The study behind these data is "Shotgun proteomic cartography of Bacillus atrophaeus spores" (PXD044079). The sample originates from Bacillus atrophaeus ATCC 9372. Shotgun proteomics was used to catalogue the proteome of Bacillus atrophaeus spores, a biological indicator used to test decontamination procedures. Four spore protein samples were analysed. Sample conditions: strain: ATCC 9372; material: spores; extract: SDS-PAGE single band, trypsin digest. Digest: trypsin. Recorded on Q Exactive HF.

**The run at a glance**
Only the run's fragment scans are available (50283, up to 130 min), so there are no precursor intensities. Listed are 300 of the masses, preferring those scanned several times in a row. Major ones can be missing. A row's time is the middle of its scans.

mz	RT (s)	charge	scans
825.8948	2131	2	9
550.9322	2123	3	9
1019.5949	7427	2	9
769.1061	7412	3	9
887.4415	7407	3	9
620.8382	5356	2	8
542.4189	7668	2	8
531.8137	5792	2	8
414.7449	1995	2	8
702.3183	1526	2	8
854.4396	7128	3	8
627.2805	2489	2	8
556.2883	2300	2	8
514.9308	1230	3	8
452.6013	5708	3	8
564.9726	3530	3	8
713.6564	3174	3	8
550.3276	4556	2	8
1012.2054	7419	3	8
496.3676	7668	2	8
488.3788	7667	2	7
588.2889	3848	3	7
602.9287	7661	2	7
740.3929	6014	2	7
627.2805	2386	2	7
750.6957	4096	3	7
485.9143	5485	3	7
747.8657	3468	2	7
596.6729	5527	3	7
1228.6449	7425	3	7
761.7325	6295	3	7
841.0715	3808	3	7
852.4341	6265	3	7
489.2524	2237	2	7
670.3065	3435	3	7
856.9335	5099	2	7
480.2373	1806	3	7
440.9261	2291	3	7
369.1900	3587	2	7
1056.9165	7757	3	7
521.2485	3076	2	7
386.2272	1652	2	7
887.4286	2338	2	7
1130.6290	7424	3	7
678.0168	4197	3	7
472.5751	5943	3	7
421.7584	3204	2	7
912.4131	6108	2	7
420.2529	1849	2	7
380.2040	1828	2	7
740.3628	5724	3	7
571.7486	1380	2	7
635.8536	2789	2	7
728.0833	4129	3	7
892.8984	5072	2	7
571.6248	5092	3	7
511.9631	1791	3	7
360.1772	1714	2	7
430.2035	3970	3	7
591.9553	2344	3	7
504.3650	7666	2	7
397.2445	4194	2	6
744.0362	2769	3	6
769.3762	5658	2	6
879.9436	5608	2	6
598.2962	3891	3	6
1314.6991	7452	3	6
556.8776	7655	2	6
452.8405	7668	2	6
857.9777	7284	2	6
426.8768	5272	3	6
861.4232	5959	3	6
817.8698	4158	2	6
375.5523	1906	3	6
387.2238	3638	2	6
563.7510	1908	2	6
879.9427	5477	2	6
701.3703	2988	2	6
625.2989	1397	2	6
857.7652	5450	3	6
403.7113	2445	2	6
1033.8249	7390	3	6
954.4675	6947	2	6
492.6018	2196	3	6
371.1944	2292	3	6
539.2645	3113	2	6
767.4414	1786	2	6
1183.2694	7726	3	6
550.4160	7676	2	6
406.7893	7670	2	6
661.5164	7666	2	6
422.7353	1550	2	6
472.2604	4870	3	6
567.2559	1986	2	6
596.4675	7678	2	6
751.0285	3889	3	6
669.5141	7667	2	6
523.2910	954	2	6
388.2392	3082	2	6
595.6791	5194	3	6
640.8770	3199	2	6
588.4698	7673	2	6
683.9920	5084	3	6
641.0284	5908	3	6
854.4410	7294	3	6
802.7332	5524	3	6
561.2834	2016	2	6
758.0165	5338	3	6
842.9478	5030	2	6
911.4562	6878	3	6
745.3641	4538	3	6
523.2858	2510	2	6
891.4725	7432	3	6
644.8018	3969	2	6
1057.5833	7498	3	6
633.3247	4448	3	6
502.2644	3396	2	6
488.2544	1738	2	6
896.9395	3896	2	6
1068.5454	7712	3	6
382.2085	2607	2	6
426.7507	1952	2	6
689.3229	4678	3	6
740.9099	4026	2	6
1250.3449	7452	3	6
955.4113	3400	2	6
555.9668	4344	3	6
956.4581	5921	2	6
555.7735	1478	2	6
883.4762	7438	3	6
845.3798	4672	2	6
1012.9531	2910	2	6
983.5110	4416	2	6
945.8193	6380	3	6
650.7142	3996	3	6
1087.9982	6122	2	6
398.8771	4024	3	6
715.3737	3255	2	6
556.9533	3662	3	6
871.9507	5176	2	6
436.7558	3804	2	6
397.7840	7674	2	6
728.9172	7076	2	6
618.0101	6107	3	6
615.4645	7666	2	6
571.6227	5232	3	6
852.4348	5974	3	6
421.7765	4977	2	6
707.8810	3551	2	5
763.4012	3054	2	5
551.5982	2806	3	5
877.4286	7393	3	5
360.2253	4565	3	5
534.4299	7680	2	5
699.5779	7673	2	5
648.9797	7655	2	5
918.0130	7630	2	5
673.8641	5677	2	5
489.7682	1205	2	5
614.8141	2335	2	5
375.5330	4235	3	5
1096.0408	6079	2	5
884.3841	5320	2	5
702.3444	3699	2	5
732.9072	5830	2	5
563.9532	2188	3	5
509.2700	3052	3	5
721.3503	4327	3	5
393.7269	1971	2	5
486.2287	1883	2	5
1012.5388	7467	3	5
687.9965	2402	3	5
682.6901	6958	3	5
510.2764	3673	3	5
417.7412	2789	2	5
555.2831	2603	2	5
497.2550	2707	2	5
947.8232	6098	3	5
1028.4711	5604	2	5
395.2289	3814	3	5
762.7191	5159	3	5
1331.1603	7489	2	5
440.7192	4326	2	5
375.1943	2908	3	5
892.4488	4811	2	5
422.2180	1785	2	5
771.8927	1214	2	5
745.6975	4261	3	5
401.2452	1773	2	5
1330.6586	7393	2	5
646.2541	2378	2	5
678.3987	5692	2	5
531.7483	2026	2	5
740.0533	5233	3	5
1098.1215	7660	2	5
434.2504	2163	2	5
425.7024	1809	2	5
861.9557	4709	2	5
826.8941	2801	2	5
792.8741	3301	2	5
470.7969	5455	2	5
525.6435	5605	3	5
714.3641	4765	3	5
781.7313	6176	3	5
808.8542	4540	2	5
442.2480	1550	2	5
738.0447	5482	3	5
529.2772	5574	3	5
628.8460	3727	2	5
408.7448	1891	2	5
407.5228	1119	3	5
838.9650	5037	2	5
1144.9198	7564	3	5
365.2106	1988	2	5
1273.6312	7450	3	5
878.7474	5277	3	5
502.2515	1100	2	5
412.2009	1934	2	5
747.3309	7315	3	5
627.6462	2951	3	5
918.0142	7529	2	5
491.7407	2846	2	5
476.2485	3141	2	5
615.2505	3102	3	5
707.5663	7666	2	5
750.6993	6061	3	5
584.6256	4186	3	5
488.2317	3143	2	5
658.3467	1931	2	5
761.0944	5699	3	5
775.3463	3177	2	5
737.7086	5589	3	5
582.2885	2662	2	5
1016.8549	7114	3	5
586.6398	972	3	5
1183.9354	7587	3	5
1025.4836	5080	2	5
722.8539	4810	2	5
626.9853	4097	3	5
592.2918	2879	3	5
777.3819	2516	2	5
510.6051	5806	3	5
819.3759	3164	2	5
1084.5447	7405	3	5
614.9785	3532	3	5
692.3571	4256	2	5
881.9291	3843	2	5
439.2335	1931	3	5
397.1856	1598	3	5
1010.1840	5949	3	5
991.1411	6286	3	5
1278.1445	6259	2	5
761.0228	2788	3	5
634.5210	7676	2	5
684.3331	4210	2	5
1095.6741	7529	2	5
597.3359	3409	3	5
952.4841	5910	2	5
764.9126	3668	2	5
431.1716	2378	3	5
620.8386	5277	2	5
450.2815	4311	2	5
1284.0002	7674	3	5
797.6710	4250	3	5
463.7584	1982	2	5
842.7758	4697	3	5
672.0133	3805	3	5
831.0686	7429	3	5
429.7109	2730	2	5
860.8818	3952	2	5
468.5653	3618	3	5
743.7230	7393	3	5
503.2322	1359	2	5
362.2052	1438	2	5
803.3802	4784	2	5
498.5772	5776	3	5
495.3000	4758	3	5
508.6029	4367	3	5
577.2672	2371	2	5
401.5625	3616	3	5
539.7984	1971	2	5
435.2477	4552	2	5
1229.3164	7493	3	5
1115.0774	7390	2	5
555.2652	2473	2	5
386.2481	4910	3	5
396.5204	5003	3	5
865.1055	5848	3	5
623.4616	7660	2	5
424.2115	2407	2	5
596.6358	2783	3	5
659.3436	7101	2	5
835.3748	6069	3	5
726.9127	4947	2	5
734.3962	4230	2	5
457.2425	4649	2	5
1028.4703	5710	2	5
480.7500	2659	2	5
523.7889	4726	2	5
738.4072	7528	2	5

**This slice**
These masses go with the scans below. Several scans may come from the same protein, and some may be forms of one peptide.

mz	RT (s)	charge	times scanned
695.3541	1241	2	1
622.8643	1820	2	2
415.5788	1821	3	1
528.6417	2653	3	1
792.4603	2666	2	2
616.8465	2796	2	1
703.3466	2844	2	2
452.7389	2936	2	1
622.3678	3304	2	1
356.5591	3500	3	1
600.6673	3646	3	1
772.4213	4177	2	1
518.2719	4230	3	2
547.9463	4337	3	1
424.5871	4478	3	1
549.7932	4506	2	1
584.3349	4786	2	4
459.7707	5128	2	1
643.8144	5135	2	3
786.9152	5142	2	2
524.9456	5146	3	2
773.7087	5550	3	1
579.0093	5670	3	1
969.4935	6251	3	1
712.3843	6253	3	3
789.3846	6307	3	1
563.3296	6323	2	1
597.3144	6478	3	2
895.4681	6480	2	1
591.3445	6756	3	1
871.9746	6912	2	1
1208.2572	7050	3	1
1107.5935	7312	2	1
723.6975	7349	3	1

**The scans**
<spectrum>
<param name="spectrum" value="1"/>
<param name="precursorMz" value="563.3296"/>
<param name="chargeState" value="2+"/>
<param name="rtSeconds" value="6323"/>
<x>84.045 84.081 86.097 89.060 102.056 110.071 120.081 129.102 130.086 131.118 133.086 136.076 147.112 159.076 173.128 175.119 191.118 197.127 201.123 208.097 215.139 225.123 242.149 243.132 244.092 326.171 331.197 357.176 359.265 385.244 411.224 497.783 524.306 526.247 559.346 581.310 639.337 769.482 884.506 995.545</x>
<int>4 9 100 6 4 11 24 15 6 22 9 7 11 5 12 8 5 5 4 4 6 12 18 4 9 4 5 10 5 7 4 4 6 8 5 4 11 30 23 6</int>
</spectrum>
Rank 1: LQDPLAELVK
Confidence in the match: 99%
Fragment annotation: 84.045: E-18 immonium; 84.081: K-17 immonium; 86.097: L/I immonium; 102.056: E immonium; 129.102: y1-18; 130.086: y1-17; 147.112: y1; 215.139: int(EL-28); 225.123: b2-17; 242.149: b2; 243.132: int(EL); 244.092: int(QD); 326.171: int(DPL); 357.176: b3; 359.265: y3; 385.244: y7^2+; 411.224: int(PLAE); 497.783: y9-18^2+; 524.306: int(PLAEL); 559.346: y5; 769.482: y7; 884.506: y8; 995.545: y9-17

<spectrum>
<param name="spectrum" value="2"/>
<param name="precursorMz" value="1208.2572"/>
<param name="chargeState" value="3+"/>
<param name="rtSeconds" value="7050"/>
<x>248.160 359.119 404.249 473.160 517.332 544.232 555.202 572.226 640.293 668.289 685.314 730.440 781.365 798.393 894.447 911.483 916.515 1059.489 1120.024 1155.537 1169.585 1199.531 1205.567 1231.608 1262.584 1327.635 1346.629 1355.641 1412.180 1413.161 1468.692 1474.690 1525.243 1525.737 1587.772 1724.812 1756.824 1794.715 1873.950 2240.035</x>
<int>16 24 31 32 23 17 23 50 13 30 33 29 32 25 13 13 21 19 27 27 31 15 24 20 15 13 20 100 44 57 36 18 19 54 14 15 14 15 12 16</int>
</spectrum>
Rank 1: NDENVLLIGEDVAGGADVDHLQDDEAWGGVLGVTK picked at isotope +2
Confidence in the match: 99%
Fragment annotation: 248.160: y2; 359.119: b3; 404.249: y4; 473.160: b4; 517.332: y5; 544.232: a5; 555.202: b5-17; 572.226: b5; 668.289: b6-17; 685.314: b6; 730.440: y8; 781.365: b7-17; 798.393: b7; 894.447: b8-17; 911.483: b8; 916.515: y9; 1120.024: y22^2+; 1155.537: y23^2+; 1231.608: y12; 1262.584: y25^2+; 1346.629: y27-18^2+; 1355.641: y27^2+; 1412.180: y28^2+; 1468.692: y29^2+; 1474.690: y14; 1525.243: y30^2+; 1525.737: y30^2+ M+1; 1587.772: y15

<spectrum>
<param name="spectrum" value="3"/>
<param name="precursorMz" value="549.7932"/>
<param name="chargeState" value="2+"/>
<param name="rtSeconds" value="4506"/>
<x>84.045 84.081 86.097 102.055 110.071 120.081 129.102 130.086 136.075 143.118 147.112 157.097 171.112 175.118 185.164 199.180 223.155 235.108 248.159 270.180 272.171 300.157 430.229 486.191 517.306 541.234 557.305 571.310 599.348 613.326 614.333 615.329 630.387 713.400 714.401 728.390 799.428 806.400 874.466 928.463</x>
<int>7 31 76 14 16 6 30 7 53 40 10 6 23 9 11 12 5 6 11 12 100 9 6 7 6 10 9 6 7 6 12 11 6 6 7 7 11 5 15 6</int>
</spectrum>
Rank 1: GIEAEVLDPR
Confidence in the match: 99%
Fragment annotation: 84.045: E-18 immonium; 86.097: L/I immonium; 102.055: E immonium; 143.118: a2; 171.112: b2; 175.118: y1; 272.171: y2; 300.157: b3; 599.348: y5; 728.390: y6; 799.428: y7; 928.463: y8

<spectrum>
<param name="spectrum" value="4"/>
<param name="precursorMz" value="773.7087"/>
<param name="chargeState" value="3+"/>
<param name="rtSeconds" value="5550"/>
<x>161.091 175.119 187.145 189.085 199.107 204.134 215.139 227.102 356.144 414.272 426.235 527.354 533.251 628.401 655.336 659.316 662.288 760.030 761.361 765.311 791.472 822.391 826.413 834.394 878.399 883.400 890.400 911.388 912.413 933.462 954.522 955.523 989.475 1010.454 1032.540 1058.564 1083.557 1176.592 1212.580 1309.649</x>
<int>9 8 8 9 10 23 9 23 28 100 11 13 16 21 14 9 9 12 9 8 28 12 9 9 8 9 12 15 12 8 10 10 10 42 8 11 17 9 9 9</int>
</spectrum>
Rank 1: TSYNMKGEVPEEYYTIPLGK
Confidence in the match: 99%
Fragment annotation: 161.091: a2; 187.145: int(TI-28); 189.085: b2; 199.107: int(PE-28); 204.134: y2; 215.139: int(TI); 227.102: int(PE); 356.144: int(PEE); 414.272: y4; 527.354: y5; 628.401: y6; 655.336: y11^2+; 765.311: b7-17; 791.472: y7; 883.400: a8; 911.388: b8; 954.522: y8; 955.523: y8 M+1; 1010.454: b9; 1083.557: y9; 1309.649: y11

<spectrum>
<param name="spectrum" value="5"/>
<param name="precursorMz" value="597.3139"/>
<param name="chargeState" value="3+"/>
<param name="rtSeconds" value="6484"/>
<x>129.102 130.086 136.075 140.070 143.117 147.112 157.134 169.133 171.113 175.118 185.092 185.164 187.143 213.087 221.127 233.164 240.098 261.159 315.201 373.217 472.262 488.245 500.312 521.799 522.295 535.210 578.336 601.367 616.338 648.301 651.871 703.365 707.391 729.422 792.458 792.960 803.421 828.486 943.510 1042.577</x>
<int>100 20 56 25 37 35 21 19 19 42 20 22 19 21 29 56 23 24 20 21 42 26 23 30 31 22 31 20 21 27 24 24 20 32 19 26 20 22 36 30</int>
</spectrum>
Rank 1: ETEQFIVDVLKDTPR
Confidence in the match: 99%
Fragment annotation: 175.118: y1; 213.087: b2-18; 373.217: y3; 472.262: y8^2+; 488.245: y4; 521.799: y9^2+; 522.295: y9^2+ M+1; 578.336: y10^2+; 616.338: y5; 651.871: y11^2+; 707.391: y12-17^2+; 729.422: y6; 828.486: y7; 943.510: y8; 1042.577: y9

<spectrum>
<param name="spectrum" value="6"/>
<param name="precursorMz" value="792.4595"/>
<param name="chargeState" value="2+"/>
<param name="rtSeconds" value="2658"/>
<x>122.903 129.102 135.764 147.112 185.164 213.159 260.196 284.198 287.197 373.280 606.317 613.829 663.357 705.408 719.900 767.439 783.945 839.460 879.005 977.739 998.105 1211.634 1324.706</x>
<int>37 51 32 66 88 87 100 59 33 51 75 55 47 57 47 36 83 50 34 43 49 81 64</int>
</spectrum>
Rank 1: VLAVNRGEKEDILK
Confidence in the match: 90%
Fragment annotation: 129.102: y1-18; 147.112: y1; 185.164: a2; 213.159: b2; 260.196: y2; 284.198: b3; 373.280: y3; 606.317: b11^2+; 783.945: parent-17^2+; 839.460: b8; 1211.634: b11; 1324.706: b12

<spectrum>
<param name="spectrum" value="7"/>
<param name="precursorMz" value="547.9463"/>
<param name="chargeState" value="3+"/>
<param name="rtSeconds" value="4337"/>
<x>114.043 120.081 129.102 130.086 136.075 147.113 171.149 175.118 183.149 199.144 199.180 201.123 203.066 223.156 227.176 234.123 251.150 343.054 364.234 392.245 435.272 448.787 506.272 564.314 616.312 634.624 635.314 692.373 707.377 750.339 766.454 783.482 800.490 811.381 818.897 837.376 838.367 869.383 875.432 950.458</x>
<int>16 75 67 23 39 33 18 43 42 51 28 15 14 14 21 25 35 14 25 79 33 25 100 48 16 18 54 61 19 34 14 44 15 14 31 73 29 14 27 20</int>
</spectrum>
Rank 1: HIIAEQLSDEPSFR
Confidence in the match: 99%
Fragment annotation: 120.081: F immonium; 175.118: y1; 199.180: int(II-28); 201.123: int(LS); 203.066: int(SD); 223.156: a2; 227.176: int(II); 251.150: b2; 364.234: b3; 435.272: b4; 506.272: y4; 564.314: b5; 635.314: y5; 692.373: b6; 750.339: y6; 837.376: y7; 950.458: y8

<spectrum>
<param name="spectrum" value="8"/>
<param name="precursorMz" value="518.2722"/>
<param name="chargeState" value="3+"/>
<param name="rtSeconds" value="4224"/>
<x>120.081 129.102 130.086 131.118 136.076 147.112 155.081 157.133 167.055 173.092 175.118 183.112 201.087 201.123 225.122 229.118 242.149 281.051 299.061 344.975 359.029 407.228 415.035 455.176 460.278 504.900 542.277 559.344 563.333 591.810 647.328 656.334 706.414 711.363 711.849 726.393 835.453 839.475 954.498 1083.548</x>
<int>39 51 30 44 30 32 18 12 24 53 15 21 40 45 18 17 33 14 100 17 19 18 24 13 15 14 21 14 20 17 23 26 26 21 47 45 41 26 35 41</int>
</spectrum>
Rank 1: LQEVEDLYRPYK
Confidence in the match: 99%
Fragment annotation: 129.102: y1-18; 130.086: y1-17; 136.076: Y immonium; 147.112: y1; 201.123: int(EV-28); 225.122: b2-17; 229.118: int(EV); 242.149: b2; 407.228: y3; 542.277: y8^2+; 563.333: y4; 591.810: y9^2+; 647.328: y10-18^2+; 656.334: y10^2+; 711.849: y11-17^2+; 726.393: y5; 839.475: y6; 954.498: y7; 1083.548: y8

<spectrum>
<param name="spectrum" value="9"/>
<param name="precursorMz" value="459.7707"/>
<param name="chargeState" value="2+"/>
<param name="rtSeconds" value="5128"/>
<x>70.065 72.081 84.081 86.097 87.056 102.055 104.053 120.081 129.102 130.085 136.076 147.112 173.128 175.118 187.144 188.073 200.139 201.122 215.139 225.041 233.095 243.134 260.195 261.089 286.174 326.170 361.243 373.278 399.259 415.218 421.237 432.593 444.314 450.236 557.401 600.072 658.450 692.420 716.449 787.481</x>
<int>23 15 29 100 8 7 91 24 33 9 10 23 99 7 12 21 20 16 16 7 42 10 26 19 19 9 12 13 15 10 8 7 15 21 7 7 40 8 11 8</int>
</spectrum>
Rank 1: METLALLK
Confidence in the match: 99%
Fragment annotation: 84.081: K-17 immonium; 86.097: L/I immonium; 102.055: E immonium; 104.053: M immonium; 129.102: y1-18; 130.085: y1-17; 147.112: y1; 187.144: int(TL-28); 215.139: int(TL); 233.095: a2; 260.195: y2; 261.089: b2; 286.174: int(TLA); 373.278: y3; 399.259: int(TLAL); 415.218: int(ETLA); 444.314: y4; 557.401: y5; 658.450: y6; 787.481: y7

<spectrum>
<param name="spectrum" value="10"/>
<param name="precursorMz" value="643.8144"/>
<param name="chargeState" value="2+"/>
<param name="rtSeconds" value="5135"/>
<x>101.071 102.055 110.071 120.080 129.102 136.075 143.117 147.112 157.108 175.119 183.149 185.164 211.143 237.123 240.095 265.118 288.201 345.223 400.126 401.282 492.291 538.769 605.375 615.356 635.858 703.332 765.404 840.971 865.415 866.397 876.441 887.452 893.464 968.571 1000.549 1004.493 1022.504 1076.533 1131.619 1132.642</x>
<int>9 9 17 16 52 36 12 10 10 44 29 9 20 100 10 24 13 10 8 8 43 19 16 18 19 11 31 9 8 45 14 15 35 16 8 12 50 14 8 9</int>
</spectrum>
Rank 1: TYEQC[Carbamidomethyl]IGFLR
Confidence in the match: 99%
Fragment annotation: 101.071: Q immonium; 102.055: E immonium; 120.080: F immonium; 136.075: Y immonium; 157.108: y1-18; 175.119: y1; 237.123: a2; 265.118: b2; 288.201: y2; 492.291: y4; 605.375: y5; 765.404: y6; 876.441: y7-17; 893.464: y7; 1004.493: y8-18; 1022.504: y8

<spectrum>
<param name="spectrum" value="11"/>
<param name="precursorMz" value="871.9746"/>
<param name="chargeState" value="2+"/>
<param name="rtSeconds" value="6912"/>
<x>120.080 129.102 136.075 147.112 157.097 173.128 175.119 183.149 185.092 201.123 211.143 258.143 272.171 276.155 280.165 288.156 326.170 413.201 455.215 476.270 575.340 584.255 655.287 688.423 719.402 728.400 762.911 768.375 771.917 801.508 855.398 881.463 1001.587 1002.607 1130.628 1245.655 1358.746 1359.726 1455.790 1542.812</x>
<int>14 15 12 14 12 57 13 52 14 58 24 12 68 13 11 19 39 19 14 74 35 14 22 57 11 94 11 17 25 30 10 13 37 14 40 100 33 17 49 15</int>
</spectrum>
Rank 1: SLSPLDEEAILVSLEK
Confidence in the match: 99%
Fragment annotation: 129.102: y1-18; 147.112: y1; 157.097: int(SP-28); 173.128: a2; 183.149: int(PL-28); 185.092: int(SP); 201.123: b2; 211.143: int(PL); 258.143: y2-18; 276.155: y2; 288.156: b3; 326.170: int(PLD); 413.201: int(SPLD); 455.215: int(PLDE); 476.270: y4; 575.340: y5; 584.255: int(PLDEE); 688.423: y6; 728.400: y13^2+; 762.911: y14-18^2+; 771.917: y14^2+; 801.508: y7; 1001.587: y9; 1130.628: y10; 1245.655: y11; 1358.746: y12; 1455.790: y13; 1542.812: y14

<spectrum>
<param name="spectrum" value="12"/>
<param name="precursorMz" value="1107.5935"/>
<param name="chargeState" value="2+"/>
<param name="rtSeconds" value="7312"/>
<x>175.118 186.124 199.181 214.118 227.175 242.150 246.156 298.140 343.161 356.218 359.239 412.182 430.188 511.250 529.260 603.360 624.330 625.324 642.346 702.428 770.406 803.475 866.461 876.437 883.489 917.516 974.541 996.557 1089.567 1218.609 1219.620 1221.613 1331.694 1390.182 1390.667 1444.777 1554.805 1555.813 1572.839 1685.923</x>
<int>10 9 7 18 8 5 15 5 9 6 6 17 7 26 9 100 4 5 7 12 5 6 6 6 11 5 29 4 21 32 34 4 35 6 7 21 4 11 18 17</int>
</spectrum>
Rank 1: NVESVIQLLEDGNTVPFIAR
Confidence in the match: 99%
Fragment annotation: 175.118: y1; 186.124: a2; 199.181: int(LL-28); 214.118: b2; 227.175: int(LL); 242.150: int(IQ); 246.156: y2; 343.161: b3; 356.218: int(LLE); 359.239: y3; 412.182: b4-18; 430.188: b4; 511.250: b5-18; 529.260: b5; 603.360: y5; 624.330: b6-18; 625.324: b6-17; 642.346: b6; 702.428: y6; 770.406: b7; 803.475: y7; 866.461: b8-17; 883.489: b8; 917.516: y8; 974.541: y9; 1089.567: y10; 1218.609: y11; 1219.620: y11 M+1; 1331.694: y12; 1444.777: y13; 1555.813: y14-17; 1572.839: y14; 1685.923: y15

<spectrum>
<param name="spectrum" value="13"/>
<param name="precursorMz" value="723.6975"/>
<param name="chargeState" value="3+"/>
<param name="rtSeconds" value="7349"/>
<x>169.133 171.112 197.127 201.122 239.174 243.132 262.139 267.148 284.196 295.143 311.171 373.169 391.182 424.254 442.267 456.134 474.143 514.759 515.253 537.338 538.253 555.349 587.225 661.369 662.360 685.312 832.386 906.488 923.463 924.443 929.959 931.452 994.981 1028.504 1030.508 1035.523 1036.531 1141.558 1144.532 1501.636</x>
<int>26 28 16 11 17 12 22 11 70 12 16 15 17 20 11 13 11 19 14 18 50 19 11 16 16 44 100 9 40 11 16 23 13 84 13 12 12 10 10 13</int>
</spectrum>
Rank 1: GLLLSAIEDNDPVFFFEDK
Confidence in the match: 99%
Fragment annotation: 169.133: int(PV-28); 171.112: b2; 197.127: int(PV); 201.122: int(LS); 243.132: int(IE); 262.139: y2; 267.148: int(FF-28); 284.196: b3; 295.143: int(FF); 373.169: y3-18; 391.182: y3; 474.143: int(EDND); 514.759: y8^2+; 537.338: b6-18; 538.253: y4; 555.349: b6; 685.312: y5; 832.386: y6; 931.452: y7; 1028.504: y8; 1141.558: b11; 1501.636: y12

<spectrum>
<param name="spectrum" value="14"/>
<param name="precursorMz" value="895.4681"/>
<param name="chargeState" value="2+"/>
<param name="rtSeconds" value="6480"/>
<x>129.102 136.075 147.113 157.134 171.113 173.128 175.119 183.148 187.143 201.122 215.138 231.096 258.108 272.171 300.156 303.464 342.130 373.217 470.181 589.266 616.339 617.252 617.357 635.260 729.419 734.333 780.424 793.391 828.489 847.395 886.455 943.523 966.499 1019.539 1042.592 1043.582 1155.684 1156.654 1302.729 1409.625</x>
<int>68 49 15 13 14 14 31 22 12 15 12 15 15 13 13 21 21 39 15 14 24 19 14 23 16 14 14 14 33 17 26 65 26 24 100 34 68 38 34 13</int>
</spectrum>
The same neutral mass as scan 5, at another charge and at about the same time. Shared peaks include that scan's y1, y3, y5, y6, y7, y8 and y9.
Rank 1: ETEQFIVDVLKDTPR
Confidence in the match: 99%
Fragment annotation: 175.119: y1; 231.096: b2; 258.108: int(EQ); 272.171: y2; 342.130: b3-18; 373.217: y3; 470.181: b4-18; 616.339: y5; 617.252: b5-18; 635.260: b5; 729.419: y6; 780.424: y13^2+; 828.489: y7; 886.455: parent-18^2+; 943.523: y8; 1042.592: y9; 1155.684: y10; 1302.729: y11

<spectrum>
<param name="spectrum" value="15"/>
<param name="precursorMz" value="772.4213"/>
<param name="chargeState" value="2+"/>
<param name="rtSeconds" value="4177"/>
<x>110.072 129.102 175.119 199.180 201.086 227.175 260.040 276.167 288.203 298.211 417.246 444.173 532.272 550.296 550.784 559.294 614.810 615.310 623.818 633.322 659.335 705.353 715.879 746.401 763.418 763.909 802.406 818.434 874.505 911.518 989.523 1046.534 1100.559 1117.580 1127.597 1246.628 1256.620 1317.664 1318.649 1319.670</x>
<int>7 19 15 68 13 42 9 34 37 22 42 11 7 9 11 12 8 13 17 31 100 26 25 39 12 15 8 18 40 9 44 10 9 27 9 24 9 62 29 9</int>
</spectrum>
Rank 1: LIAEQDKLTDELR
Confidence in the match: 99%
Fragment annotation: 175.119: y1; 199.180: a2; 201.086: int(AE); 227.175: b2; 288.203: y2; 298.211: b3; 417.246: y3; 444.173: int(AEQD); 532.272: y4; 550.296: y9-18^2+; 550.784: y9-17^2+; 559.294: y9^2+; 614.810: y10-18^2+; 615.310: y5-18; 623.818: y10^2+; 633.322: y5; 659.335: y11^2+; 715.879: y12^2+; 746.401: y6; 763.418: parent-18^2+; 763.909: parent-17^2+; 874.505: y7; 911.518: b8; 989.523: y8; 1100.559: y9-17; 1117.580: y9; 1127.597: b10; 1246.628: y10; 1256.620: b11; 1317.664: y11

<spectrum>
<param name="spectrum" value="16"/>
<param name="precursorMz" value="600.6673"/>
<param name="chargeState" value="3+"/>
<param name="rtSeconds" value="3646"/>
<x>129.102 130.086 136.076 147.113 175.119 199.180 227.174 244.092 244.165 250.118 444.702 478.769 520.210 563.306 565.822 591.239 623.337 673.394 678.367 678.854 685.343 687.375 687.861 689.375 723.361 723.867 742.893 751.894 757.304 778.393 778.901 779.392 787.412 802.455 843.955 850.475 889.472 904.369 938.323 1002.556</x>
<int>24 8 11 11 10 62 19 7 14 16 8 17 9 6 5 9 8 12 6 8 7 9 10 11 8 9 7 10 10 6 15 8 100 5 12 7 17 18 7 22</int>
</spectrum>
Relative to scan 15, the neutral mass is about 256.15 Da heavier. Recurring here: scan 15's b2. Moved by the same mass, divided by the ion's charge: that scan's y3 to 673.394 (y5 here), y5 to 889.472 (y7 here), y6 to 1002.556 (y8 here), y9^2+ to 687.375 (y11^2+ here), y10^2+ to 751.894 (y12^2+ here).
Rank 1: LIAEQDKLTDELRQK
Confidence in the match: 99%
Fragment annotation: 129.102: y1-18; 130.086: y1-17; 147.113: y1; 199.180: a2; 227.174: b2; 244.092: int(QD); 565.822: y9^2+; 623.337: y10^2+; 673.394: y5; 678.367: y11-18^2+; 678.854: y11-17^2+; 687.375: y11^2+; 742.893: y12-18^2+; 751.894: y12^2+; 778.901: y13-17^2+; 787.412: y13^2+; 843.955: y14^2+; 889.472: y7; 1002.556: y8

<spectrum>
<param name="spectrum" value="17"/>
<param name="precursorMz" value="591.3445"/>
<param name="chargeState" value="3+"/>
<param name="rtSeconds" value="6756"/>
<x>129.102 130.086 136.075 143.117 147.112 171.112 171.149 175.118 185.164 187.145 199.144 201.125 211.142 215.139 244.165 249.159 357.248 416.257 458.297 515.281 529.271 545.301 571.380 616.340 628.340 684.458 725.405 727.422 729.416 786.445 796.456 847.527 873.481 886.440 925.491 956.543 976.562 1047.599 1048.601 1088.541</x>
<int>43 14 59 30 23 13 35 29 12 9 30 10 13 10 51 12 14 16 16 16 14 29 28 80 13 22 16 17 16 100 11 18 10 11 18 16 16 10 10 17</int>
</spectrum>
Rank 1: SKGLEPLAEYILTLPK
Confidence in the match: 99%
Fragment annotation: 129.102: y1-18; 130.086: y1-17; 136.075: Y immonium; 147.112: y1; 244.165: y2; 357.248: y3; 458.297: y4; 515.281: b5; 571.380: y5; 684.458: y6; 725.405: b7; 796.456: b8; 847.527: y7; 925.491: b9; 976.562: y8; 1047.599: y9; 1048.601: y9 M+1; 1088.541: b10

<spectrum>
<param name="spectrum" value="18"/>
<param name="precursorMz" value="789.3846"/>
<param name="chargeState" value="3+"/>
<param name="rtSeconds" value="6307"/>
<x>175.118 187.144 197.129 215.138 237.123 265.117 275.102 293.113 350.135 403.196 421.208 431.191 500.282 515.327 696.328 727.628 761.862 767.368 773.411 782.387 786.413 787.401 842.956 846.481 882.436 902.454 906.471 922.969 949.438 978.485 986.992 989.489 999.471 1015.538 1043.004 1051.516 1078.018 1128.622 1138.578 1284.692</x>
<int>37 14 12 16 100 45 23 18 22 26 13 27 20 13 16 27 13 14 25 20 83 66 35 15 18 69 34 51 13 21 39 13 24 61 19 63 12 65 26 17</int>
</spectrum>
Rank 1: TYEQC[Carbamidomethyl]IGFLRVPDGTEPLDR
Confidence in the match: 90%
Fragment annotation: 175.118: y1; 197.129: int(VP); 237.123: a2; 265.117: b2; 275.102: int(YE-18); 293.113: int(YE); 500.282: y4; 786.413: y14^2+; 787.401: y7; 842.956: y15^2+; 922.969: y16^2+; 978.485: y17-17^2+; 986.992: y17^2+; 999.471: y9; 1043.004: y18-17^2+; 1051.516: y18^2+

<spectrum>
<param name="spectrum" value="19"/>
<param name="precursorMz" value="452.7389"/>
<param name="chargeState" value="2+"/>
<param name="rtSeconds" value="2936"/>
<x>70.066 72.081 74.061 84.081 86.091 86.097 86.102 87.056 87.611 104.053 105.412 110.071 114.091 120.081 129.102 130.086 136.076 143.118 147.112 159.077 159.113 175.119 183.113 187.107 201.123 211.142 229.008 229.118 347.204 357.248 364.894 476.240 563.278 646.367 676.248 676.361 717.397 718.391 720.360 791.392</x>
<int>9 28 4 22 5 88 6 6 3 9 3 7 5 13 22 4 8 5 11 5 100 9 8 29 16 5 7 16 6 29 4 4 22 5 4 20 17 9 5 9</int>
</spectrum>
Rank 1: LDLSETAR
Confidence in the match: 99%
Fragment annotation: 74.061: T immonium; 86.097: L/I immonium; 175.119: y1; 201.123: a2; 229.118: b2; 347.204: y3; 563.278: y5; 676.361: y6; 791.392: y7

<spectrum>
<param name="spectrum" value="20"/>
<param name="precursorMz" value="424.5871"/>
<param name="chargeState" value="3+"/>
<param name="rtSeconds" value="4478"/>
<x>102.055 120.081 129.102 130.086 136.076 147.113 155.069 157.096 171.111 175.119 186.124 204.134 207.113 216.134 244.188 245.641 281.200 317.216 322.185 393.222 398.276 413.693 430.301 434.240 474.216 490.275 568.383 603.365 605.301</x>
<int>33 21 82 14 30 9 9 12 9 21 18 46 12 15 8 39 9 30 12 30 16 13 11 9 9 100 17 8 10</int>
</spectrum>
Rank 1: GKIVLGVDPAFR
Confidence in the match: 99%
Fragment annotation: 120.081: F immonium; 129.102: int(GV-28); 157.096: int(GV); 171.111: int(LG); 175.119: y1; 186.124: b2; 245.641: y4^2+; 281.200: b3-18; 322.185: y2; 393.222: y3; 398.276: b4; 490.275: y4; 568.383: b6; 605.301: y5

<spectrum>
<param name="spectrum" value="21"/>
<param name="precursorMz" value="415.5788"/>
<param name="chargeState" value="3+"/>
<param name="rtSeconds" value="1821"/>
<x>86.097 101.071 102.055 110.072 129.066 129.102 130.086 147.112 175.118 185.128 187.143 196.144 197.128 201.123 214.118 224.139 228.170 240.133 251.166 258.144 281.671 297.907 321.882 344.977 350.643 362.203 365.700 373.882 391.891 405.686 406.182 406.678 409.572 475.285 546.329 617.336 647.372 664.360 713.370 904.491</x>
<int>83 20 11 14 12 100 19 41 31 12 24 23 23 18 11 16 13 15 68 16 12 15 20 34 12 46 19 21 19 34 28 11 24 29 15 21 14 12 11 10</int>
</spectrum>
Rank 1: QIVKETALSQK
Confidence in the match: 99%
Fragment annotation: 86.097: L/I immonium; 101.071: a1; 102.055: E immonium; 129.102: y1-18; 130.086: y1-17; 147.112: y1; 224.139: b2-18; 258.144: y2-17; 362.203: y3; 409.572: parent-18^3+; 475.285: y4; 546.329: y5; 647.372: y6

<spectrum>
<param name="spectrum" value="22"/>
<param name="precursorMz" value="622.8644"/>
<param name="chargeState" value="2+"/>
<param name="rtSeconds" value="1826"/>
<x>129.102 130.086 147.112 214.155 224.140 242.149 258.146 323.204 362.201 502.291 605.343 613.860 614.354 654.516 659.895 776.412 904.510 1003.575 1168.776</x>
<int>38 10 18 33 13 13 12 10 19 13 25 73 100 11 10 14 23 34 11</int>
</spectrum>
Rank 1: QIVKETALSQK
Confidence in the match: 99%
Fragment annotation: 129.102: y1-18; 130.086: y1-17; 147.112: y1; 214.155: a2; 224.140: b2-18; 242.149: b2; 258.146: y2-17; 323.204: b3-18; 362.201: y3; 502.291: y9^2+; 613.860: parent-18^2+; 614.354: parent-17^2+; 776.412: y7; 904.510: y8; 1003.575: y9

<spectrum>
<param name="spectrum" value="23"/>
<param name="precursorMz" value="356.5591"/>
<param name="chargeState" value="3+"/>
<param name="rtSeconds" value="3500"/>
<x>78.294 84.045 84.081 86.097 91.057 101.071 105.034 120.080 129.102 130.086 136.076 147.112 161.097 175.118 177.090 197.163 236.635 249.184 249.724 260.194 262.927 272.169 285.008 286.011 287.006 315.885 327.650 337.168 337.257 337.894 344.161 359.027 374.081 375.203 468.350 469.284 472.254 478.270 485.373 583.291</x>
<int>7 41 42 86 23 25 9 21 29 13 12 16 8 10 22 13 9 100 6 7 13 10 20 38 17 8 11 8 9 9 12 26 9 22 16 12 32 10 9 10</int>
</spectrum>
Rank 1: KLLLQPPMK
Confidence in the match: 98%
Fragment annotation: 84.045: Q-17 immonium; 84.081: K-17 immonium; 86.097: L/I immonium; 101.071: Q immonium; 129.102: y1-18; 130.086: y1-17; 147.112: y1; 236.635: y4^2+; 337.257: b3-18; 375.203: y3; 468.350: b4; 472.254: y4; 583.291: y5-17

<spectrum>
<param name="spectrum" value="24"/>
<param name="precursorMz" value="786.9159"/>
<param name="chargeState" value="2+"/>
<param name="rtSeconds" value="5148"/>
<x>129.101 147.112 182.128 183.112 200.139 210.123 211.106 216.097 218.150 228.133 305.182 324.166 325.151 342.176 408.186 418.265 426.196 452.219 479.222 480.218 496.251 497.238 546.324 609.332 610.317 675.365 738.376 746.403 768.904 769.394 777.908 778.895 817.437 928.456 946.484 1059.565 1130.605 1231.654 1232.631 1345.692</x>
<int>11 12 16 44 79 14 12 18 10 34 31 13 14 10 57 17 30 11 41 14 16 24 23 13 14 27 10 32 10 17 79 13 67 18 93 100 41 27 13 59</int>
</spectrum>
Rank 1: QVNTALEAAEQLSAK
Confidence in the match: 99%
Fragment annotation: 129.101: y1-18; 147.112: y1; 200.139: a2; 210.123: b2-18; 211.106: b2-17; 216.097: int(NT); 218.150: y2; 228.133: b2; 305.182: y3; 324.166: b3-18; 325.151: b3-17; 342.176: b3; 418.265: y4; 426.196: b4-17; 496.251: b5-18; 497.238: b5-17; 546.324: y5; 609.332: b6-18; 610.317: b6-17; 675.365: y6; 738.376: b7-18; 746.403: y7; 777.908: parent-18^2+; 817.437: y8; 946.484: y9; 1059.565: y10; 1130.605: y11; 1231.654: y12; 1345.692: y13

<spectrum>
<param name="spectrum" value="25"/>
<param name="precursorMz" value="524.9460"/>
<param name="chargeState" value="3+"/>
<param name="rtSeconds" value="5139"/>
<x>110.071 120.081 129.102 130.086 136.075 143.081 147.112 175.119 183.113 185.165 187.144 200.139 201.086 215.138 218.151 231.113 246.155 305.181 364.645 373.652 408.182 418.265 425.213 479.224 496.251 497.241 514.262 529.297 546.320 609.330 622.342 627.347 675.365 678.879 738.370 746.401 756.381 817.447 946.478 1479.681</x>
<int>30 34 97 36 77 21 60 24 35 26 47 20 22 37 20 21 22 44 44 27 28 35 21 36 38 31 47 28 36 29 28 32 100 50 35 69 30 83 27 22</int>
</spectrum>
The same neutral mass as scan 24, at another charge and at about the same time. Shared peaks include scan 24's y2, y3, y4, y5, y6, y7, y8 and y9.
Rank 1: QVNTALEAAEQLSAK
Confidence in the match: 99%
Fragment annotation: 129.102: y1-18; 130.086: y1-17; 143.081: int(AA); 147.112: y1; 200.139: a2; 201.086: int(EA); 218.151: y2; 305.181: y3; 418.265: y4; 425.213: b4-18; 496.251: b5-18; 497.241: b5-17; 514.262: b5; 529.297: y5-17; 546.320: y5; 609.330: b6-18; 627.347: b6; 675.365: y6; 738.370: b7-18; 746.401: y7; 756.381: b7; 817.447: y8; 946.478: y9

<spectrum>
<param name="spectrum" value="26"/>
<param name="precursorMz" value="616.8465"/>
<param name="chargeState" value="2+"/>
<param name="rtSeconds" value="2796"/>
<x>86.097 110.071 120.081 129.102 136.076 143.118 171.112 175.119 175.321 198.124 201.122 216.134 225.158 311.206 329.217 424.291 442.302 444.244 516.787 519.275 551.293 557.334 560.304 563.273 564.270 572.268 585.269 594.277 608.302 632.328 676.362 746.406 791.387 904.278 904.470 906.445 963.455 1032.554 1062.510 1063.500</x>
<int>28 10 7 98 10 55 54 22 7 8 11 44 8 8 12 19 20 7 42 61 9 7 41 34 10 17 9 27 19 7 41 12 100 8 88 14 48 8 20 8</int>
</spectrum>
Relative to scan 19, the neutral mass is about 328.22 Da heavier. The peaks in common include scan 19's y1, y5, y6 and y7. Moved by the same mass: that scan's b2 to 557.334 (b5 here).
Rank 1: ISKLDLSETAR
Confidence in the match: 99%
Fragment annotation: 86.097: L/I immonium; 175.119: y1; 198.124: int(SK-18); 201.122: b2; 216.134: int(SK); 311.206: b3-18; 329.217: b3; 424.291: b4-18; 442.302: b4; 444.244: int(SKLD); 516.787: y9^2+; 551.293: y10-18^2+; 557.334: b5; 560.304: y10^2+; 563.273: y5; 676.362: y6; 791.387: y7; 904.470: y8; 1032.554: y9

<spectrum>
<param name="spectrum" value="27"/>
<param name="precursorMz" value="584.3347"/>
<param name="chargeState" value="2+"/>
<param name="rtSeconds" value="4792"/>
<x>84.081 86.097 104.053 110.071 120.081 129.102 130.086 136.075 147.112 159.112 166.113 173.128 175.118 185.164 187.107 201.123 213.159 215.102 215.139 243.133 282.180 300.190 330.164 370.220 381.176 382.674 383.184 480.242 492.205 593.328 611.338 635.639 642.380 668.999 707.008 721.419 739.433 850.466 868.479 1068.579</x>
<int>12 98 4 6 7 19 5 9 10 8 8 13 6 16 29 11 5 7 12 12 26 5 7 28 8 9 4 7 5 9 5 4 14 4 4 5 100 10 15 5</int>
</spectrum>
Rank 1: VSIEPPADVIK
Confidence in the match: 99%
Fragment annotation: 84.081: K-17 immonium; 86.097: L/I immonium; 129.102: y1-18; 130.086: y1-17; 147.112: y1; 159.112: a2; 173.128: int(SI-28); 185.164: int(VI-28); 187.107: b2; 201.123: int(SI); 213.159: int(VI); 215.102: int(DV); 215.139: int(IE-28); 243.133: int(IE); 282.180: b3-18; 300.190: b3; 330.164: int(SIE); 370.220: y7^2+; 381.176: int(PPAD); 480.242: int(PPADV); 593.328: int(PPADVI); 642.380: y6; 721.419: y7-18; 739.433: y7; 850.466: y8-18; 868.479: y8

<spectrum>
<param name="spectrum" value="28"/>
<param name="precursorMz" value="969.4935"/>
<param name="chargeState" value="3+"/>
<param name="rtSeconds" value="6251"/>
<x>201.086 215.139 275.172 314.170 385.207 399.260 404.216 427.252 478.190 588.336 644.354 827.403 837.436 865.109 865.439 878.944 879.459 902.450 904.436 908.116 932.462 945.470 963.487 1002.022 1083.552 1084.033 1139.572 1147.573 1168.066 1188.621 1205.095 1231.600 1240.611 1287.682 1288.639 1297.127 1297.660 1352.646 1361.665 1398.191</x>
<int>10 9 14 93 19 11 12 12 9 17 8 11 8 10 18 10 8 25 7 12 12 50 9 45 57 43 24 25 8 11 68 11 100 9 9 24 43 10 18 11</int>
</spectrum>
Rank 1: IAEIADQYISEEKEVLSREDAIEGAK
Confidence in the match: 99%
Fragment annotation: 201.086: int(AE); 275.172: y3; 314.170: b3; 385.207: int(AEIA); 399.260: a4; 404.216: y4; 427.252: b4; 478.190: int(ADQY); 588.336: y6; 644.354: y12^2+; 837.436: y15^2+; 865.109: y23^3+; 865.439: y23^3+ M+1; 904.436: b8; 908.116: y24^3+; 945.470: y17^2+; 963.487: parent-18^3+; 1002.022: y18^2+; 1083.552: y19^2+; 1147.573: y20^2+; 1188.621: y11; 1205.095: y21^2+; 1231.600: y22-18^2+; 1240.611: y22^2+; 1287.682: y12; 1288.639: y23-17^2+; 1352.646: y24-18^2+; 1361.665: y24^2+

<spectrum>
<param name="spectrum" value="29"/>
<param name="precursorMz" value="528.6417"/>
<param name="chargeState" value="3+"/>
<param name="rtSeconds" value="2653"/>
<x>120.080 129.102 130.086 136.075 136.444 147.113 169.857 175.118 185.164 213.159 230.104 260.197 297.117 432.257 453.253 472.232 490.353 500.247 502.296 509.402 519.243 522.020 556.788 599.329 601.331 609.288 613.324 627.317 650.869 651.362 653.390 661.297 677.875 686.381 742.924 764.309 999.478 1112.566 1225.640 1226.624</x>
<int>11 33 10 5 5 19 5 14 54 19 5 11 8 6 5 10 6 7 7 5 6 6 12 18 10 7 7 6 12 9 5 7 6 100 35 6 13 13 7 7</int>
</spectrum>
The same neutral mass as scan 6, in a different charge state and at about the same time. Shared peaks include that scan's b2, y1 and y2.
Rank 1: VLAVNRGEKEDILK
Confidence in the match: 90%
Fragment annotation: 129.102: y1-18; 130.086: y1-17; 147.113: y1; 185.164: a2; 213.159: b2; 260.197: y2; 601.331: y10^2+; 650.869: y11^2+; 677.875: y12-17^2+; 686.381: y12^2+; 742.924: y13^2+

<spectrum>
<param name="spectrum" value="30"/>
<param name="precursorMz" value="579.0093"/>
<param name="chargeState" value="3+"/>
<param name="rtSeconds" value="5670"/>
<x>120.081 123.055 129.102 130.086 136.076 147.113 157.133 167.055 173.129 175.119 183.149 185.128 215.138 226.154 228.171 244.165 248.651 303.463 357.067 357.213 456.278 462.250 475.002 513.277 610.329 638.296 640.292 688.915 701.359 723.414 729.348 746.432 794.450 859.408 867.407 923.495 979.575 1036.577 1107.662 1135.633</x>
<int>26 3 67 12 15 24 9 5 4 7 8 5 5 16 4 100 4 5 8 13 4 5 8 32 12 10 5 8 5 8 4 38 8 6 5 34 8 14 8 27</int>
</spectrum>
Rank 1: RLQDPLAELVKIDPK
Confidence in the match: 99%
Fragment annotation: 129.102: y1-18; 130.086: y1-17; 147.113: y1; 157.133: int(LA-28); 185.128: int(LA); 226.154: y2-18; 228.171: int(VK); 244.165: y2; 357.213: int(KID); 456.278: int(VKID); 462.250: b8^2+; 513.277: b4; 610.329: b5; 688.915: b12^2+; 723.414: b6; 746.432: b13^2+; 794.450: b7; 923.495: b8; 1036.577: b9

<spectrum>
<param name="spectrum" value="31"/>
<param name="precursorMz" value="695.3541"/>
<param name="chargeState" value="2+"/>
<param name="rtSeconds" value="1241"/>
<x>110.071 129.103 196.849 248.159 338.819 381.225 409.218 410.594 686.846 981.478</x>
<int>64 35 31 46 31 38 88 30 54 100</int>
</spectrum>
Rank 1: TGIHPESYKETK
Confidence in the match: 60%
Fragment annotation: 110.071: H immonium; 129.103: y1-18; 248.159: y2; 381.225: a4; 409.218: b4; 686.846: parent-17^2+; 981.478: y8

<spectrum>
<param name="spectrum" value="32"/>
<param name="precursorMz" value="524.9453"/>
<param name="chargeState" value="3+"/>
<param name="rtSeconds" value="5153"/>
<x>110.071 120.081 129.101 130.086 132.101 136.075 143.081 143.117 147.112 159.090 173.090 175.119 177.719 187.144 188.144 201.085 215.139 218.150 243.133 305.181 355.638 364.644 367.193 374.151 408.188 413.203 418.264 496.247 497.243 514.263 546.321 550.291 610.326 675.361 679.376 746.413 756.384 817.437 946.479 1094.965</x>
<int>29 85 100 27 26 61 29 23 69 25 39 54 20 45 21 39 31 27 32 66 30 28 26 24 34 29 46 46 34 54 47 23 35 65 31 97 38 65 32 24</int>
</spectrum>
The same precursor as scan 25 and at about the same time. The peaks in common include scan 25's y1, y2, y3, y4, y5, y6, y8 and y9.
Rank 1: QVNTALEAAEQLSAK
Confidence in the match: 99%
Fragment annotation: 129.101: y1-18; 130.086: y1-17; 143.081: int(AA); 147.112: y1; 173.090: int(TA); 201.085: int(EA); 215.139: int(LE-28); 218.150: y2; 243.133: int(LE); 305.181: y3; 418.264: y4; 496.247: b5-18; 514.263: b5; 546.321: y5; 675.361: y6; 756.384: b7; 817.437: y8; 946.479: y9

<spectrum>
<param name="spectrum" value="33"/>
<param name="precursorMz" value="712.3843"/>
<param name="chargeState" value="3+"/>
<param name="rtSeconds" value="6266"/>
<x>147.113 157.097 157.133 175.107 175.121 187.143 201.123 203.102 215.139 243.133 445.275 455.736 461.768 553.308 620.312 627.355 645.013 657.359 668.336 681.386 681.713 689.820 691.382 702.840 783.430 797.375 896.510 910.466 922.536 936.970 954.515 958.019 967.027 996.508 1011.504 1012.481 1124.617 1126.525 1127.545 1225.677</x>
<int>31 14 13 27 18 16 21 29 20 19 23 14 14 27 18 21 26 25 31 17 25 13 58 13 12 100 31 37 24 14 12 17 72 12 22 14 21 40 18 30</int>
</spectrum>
Rank 1: TTPVRDILLDTIEDSYKR
Confidence in the match: 99%
Fragment annotation: 175.107: a2; 175.121: y1; 187.143: int(TI-28); 203.102: b2; 215.139: int(TI); 243.133: int(IE); 455.736: y7^2+; 553.308: y4; 620.312: y10^2+; 645.013: y16^3+; 668.336: y5; 783.430: b7; 797.375: y6; 896.510: b8; 910.466: y7; 958.019: y16-18^2+; 967.027: y16^2+; 1011.504: y8; 1124.617: b10; 1126.525: y9; 1225.677: b11

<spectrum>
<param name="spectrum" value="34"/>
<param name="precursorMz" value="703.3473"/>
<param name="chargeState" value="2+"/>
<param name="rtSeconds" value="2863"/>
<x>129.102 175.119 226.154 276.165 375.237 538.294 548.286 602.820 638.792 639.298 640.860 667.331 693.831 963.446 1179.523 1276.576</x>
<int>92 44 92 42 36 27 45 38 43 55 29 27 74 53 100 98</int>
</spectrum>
Rank 1: KPSESVNDMLER picked at isotope +1
Confidence in the match: 90%
Fragment annotation: 175.119: y1; 226.154: b2; 548.286: y4; 638.792: y11^2+; 639.298: y11^2+ M+1; 693.831: parent-18^2+; 963.446: y8; 1179.523: y10; 1276.576: y11

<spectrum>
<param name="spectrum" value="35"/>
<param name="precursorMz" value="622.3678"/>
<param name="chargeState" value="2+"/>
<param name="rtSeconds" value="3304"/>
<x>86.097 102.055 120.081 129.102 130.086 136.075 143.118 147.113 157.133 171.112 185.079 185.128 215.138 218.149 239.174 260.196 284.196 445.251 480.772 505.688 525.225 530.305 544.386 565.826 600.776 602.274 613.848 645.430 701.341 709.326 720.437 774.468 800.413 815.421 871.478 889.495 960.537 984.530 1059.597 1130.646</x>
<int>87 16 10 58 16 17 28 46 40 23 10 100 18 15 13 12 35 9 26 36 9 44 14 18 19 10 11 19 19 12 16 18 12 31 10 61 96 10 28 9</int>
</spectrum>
Rank 1: LAVADETGKVLK
Confidence in the match: 99%
Fragment annotation: 86.097: L/I immonium; 102.055: E immonium; 129.102: y1-18; 130.086: y1-17; 143.118: int(AV-28); 147.113: y1; 157.133: a2; 171.112: int(AV); 185.128: b2; 260.196: y2; 284.196: b3; 445.251: y8^2+; 480.772: y9^2+; 530.305: y10^2+; 544.386: y5; 565.826: y11^2+; 613.848: parent-17^2+; 645.430: y6; 774.468: y7; 871.478: y8-18; 889.495: y8; 960.537: y9; 984.530: b10; 1059.597: y10; 1130.646: y11

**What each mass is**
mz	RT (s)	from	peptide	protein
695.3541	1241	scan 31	TGIHPESYKETK (uncertain)	RNA helicase (A0ABM5M4F1), if the peptide is right
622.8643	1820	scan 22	QIVKETALSQK	RNA helicase (A0ABM5M4F1)
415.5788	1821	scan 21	QIVKETALSQK	RNA helicase (A0ABM5M4F1)
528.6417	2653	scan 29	VLAVNRGEKEDILK	RNA helicase (A0ABM5M4F1)
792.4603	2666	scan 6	VLAVNRGEKEDILK	RNA helicase (A0ABM5M4F1)
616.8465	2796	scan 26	ISKLDLSETAR	RNA helicase (A0ABM5M4F1)
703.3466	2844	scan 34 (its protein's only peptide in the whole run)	KPSESVNDMLER picked at isotope +1	Dipeptide transport system permease protein dppB (A0ABN3Z971) (rests on one peptide)
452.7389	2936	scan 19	LDLSETAR	RNA helicase (A0ABM5M4F1)
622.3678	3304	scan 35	LAVADETGKVLK	RNA helicase (A0ABM5M4F1)
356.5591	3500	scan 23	KLLLQPPMK	RNA helicase (A0ABM5M4F1)
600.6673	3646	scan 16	LIAEQDKLTDELRQK	RNA helicase (A0ABM5M4F1)
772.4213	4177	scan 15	LIAEQDKLTDELR	RNA helicase (A0ABM5M4F1)
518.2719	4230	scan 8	LQEVEDLYRPYK	RNA helicase (A0ABM5M4F1)
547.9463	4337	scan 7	HIIAEQLSDEPSFR	RNA helicase (A0ABM5M4F1)
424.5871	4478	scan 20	GKIVLGVDPAFR	RNA helicase (A0ABM5M4F1)
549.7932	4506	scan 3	GIEAEVLDPR	Acetoin dehydrogenase E1 component TPP-dependent subunit beta (A0ABM5LTX2)
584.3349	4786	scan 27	VSIEPPADVIK	RNA helicase (A0ABM5M4F1)
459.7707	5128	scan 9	METLALLK	RNA helicase (A0ABM5M4F1)
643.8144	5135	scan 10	TYEQC[Carbamidomethyl]IGFLR	RNA helicase (A0ABM5M4F1)
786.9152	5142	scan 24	QVNTALEAAEQLSAK	Acetoin dehydrogenase E1 component TPP-dependent subunit beta (A0ABM5LTX2)
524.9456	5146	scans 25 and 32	QVNTALEAAEQLSAK	Acetoin dehydrogenase E1 component TPP-dependent subunit beta (A0ABM5LTX2)
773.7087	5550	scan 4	TSYNMKGEVPEEYYTIPLGK	Acetoin dehydrogenase E1 component TPP-dependent subunit beta (A0ABM5LTX2)
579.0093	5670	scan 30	RLQDPLAELVKIDPK	RNA helicase (A0ABM5M4F1)
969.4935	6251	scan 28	IAEIADQYISEEKEVLSREDAIEGAK	RNA helicase (A0ABM5M4F1)
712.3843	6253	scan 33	TTPVRDILLDTIEDSYKR	RNA helicase (A0ABM5M4F1)
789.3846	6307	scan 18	TYEQC[Carbamidomethyl]IGFLRVPDGTEPLDR	RNA helicase (A0ABM5M4F1)
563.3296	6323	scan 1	LQDPLAELVK	RNA helicase (A0ABM5M4F1)
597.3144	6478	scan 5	ETEQFIVDVLKDTPR	RNA helicase (A0ABM5M4F1)
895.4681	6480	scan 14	ETEQFIVDVLKDTPR	RNA helicase (A0ABM5M4F1)
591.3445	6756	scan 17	SKGLEPLAEYILTLPK	RNA helicase (A0ABM5M4F1)
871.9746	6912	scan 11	SLSPLDEEAILVSLEK	Acetoin dehydrogenase E1 component TPP-dependent subunit beta (A0ABM5LTX2)
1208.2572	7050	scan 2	NDENVLLIGEDVAGGADVDHLQDDEAWGGVLGVTK picked at isotope +2	Acetoin dehydrogenase E1 component TPP-dependent subunit beta (A0ABM5LTX2)
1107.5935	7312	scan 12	NVESVIQLLEDGNTVPFIAR	RNA helicase (A0ABM5M4F1)
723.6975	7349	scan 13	GLLLSAIEDNDPVFFFEDK	Acetoin dehydrogenase E1 component TPP-dependent subunit beta (A0ABM5LTX2)

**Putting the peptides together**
- Scans 1, 5, 6, 7, 8, 9, 10, 12, 14, 15, 16, 17, 18, 19, 20, 21, 22, 23, 26, 27, 28, 29, 30, 33 and 35: 22 peptides of RNA helicase (BATR1942_21115, A0ABM5M4F1). These scans cover residues 1-8, 10-40, 77-91, 98-109, 121-136, 140-179, 226-250, 262-279, 311-331, 336-347, 389-403, 444-458, 541-560 and 594-604 of its 719 residues. Scan 31 may belong here too.
- Scans 2, 3, 4, 11, 13, 24, 25 and 32: 6 peptides of Acetoin dehydrogenase E1 component TPP-dependent subunit beta (BATR1942_01645, A0ABM5LTX2). These scans cover residues 21-55, 169-207 and 225-265 of its 342 residues.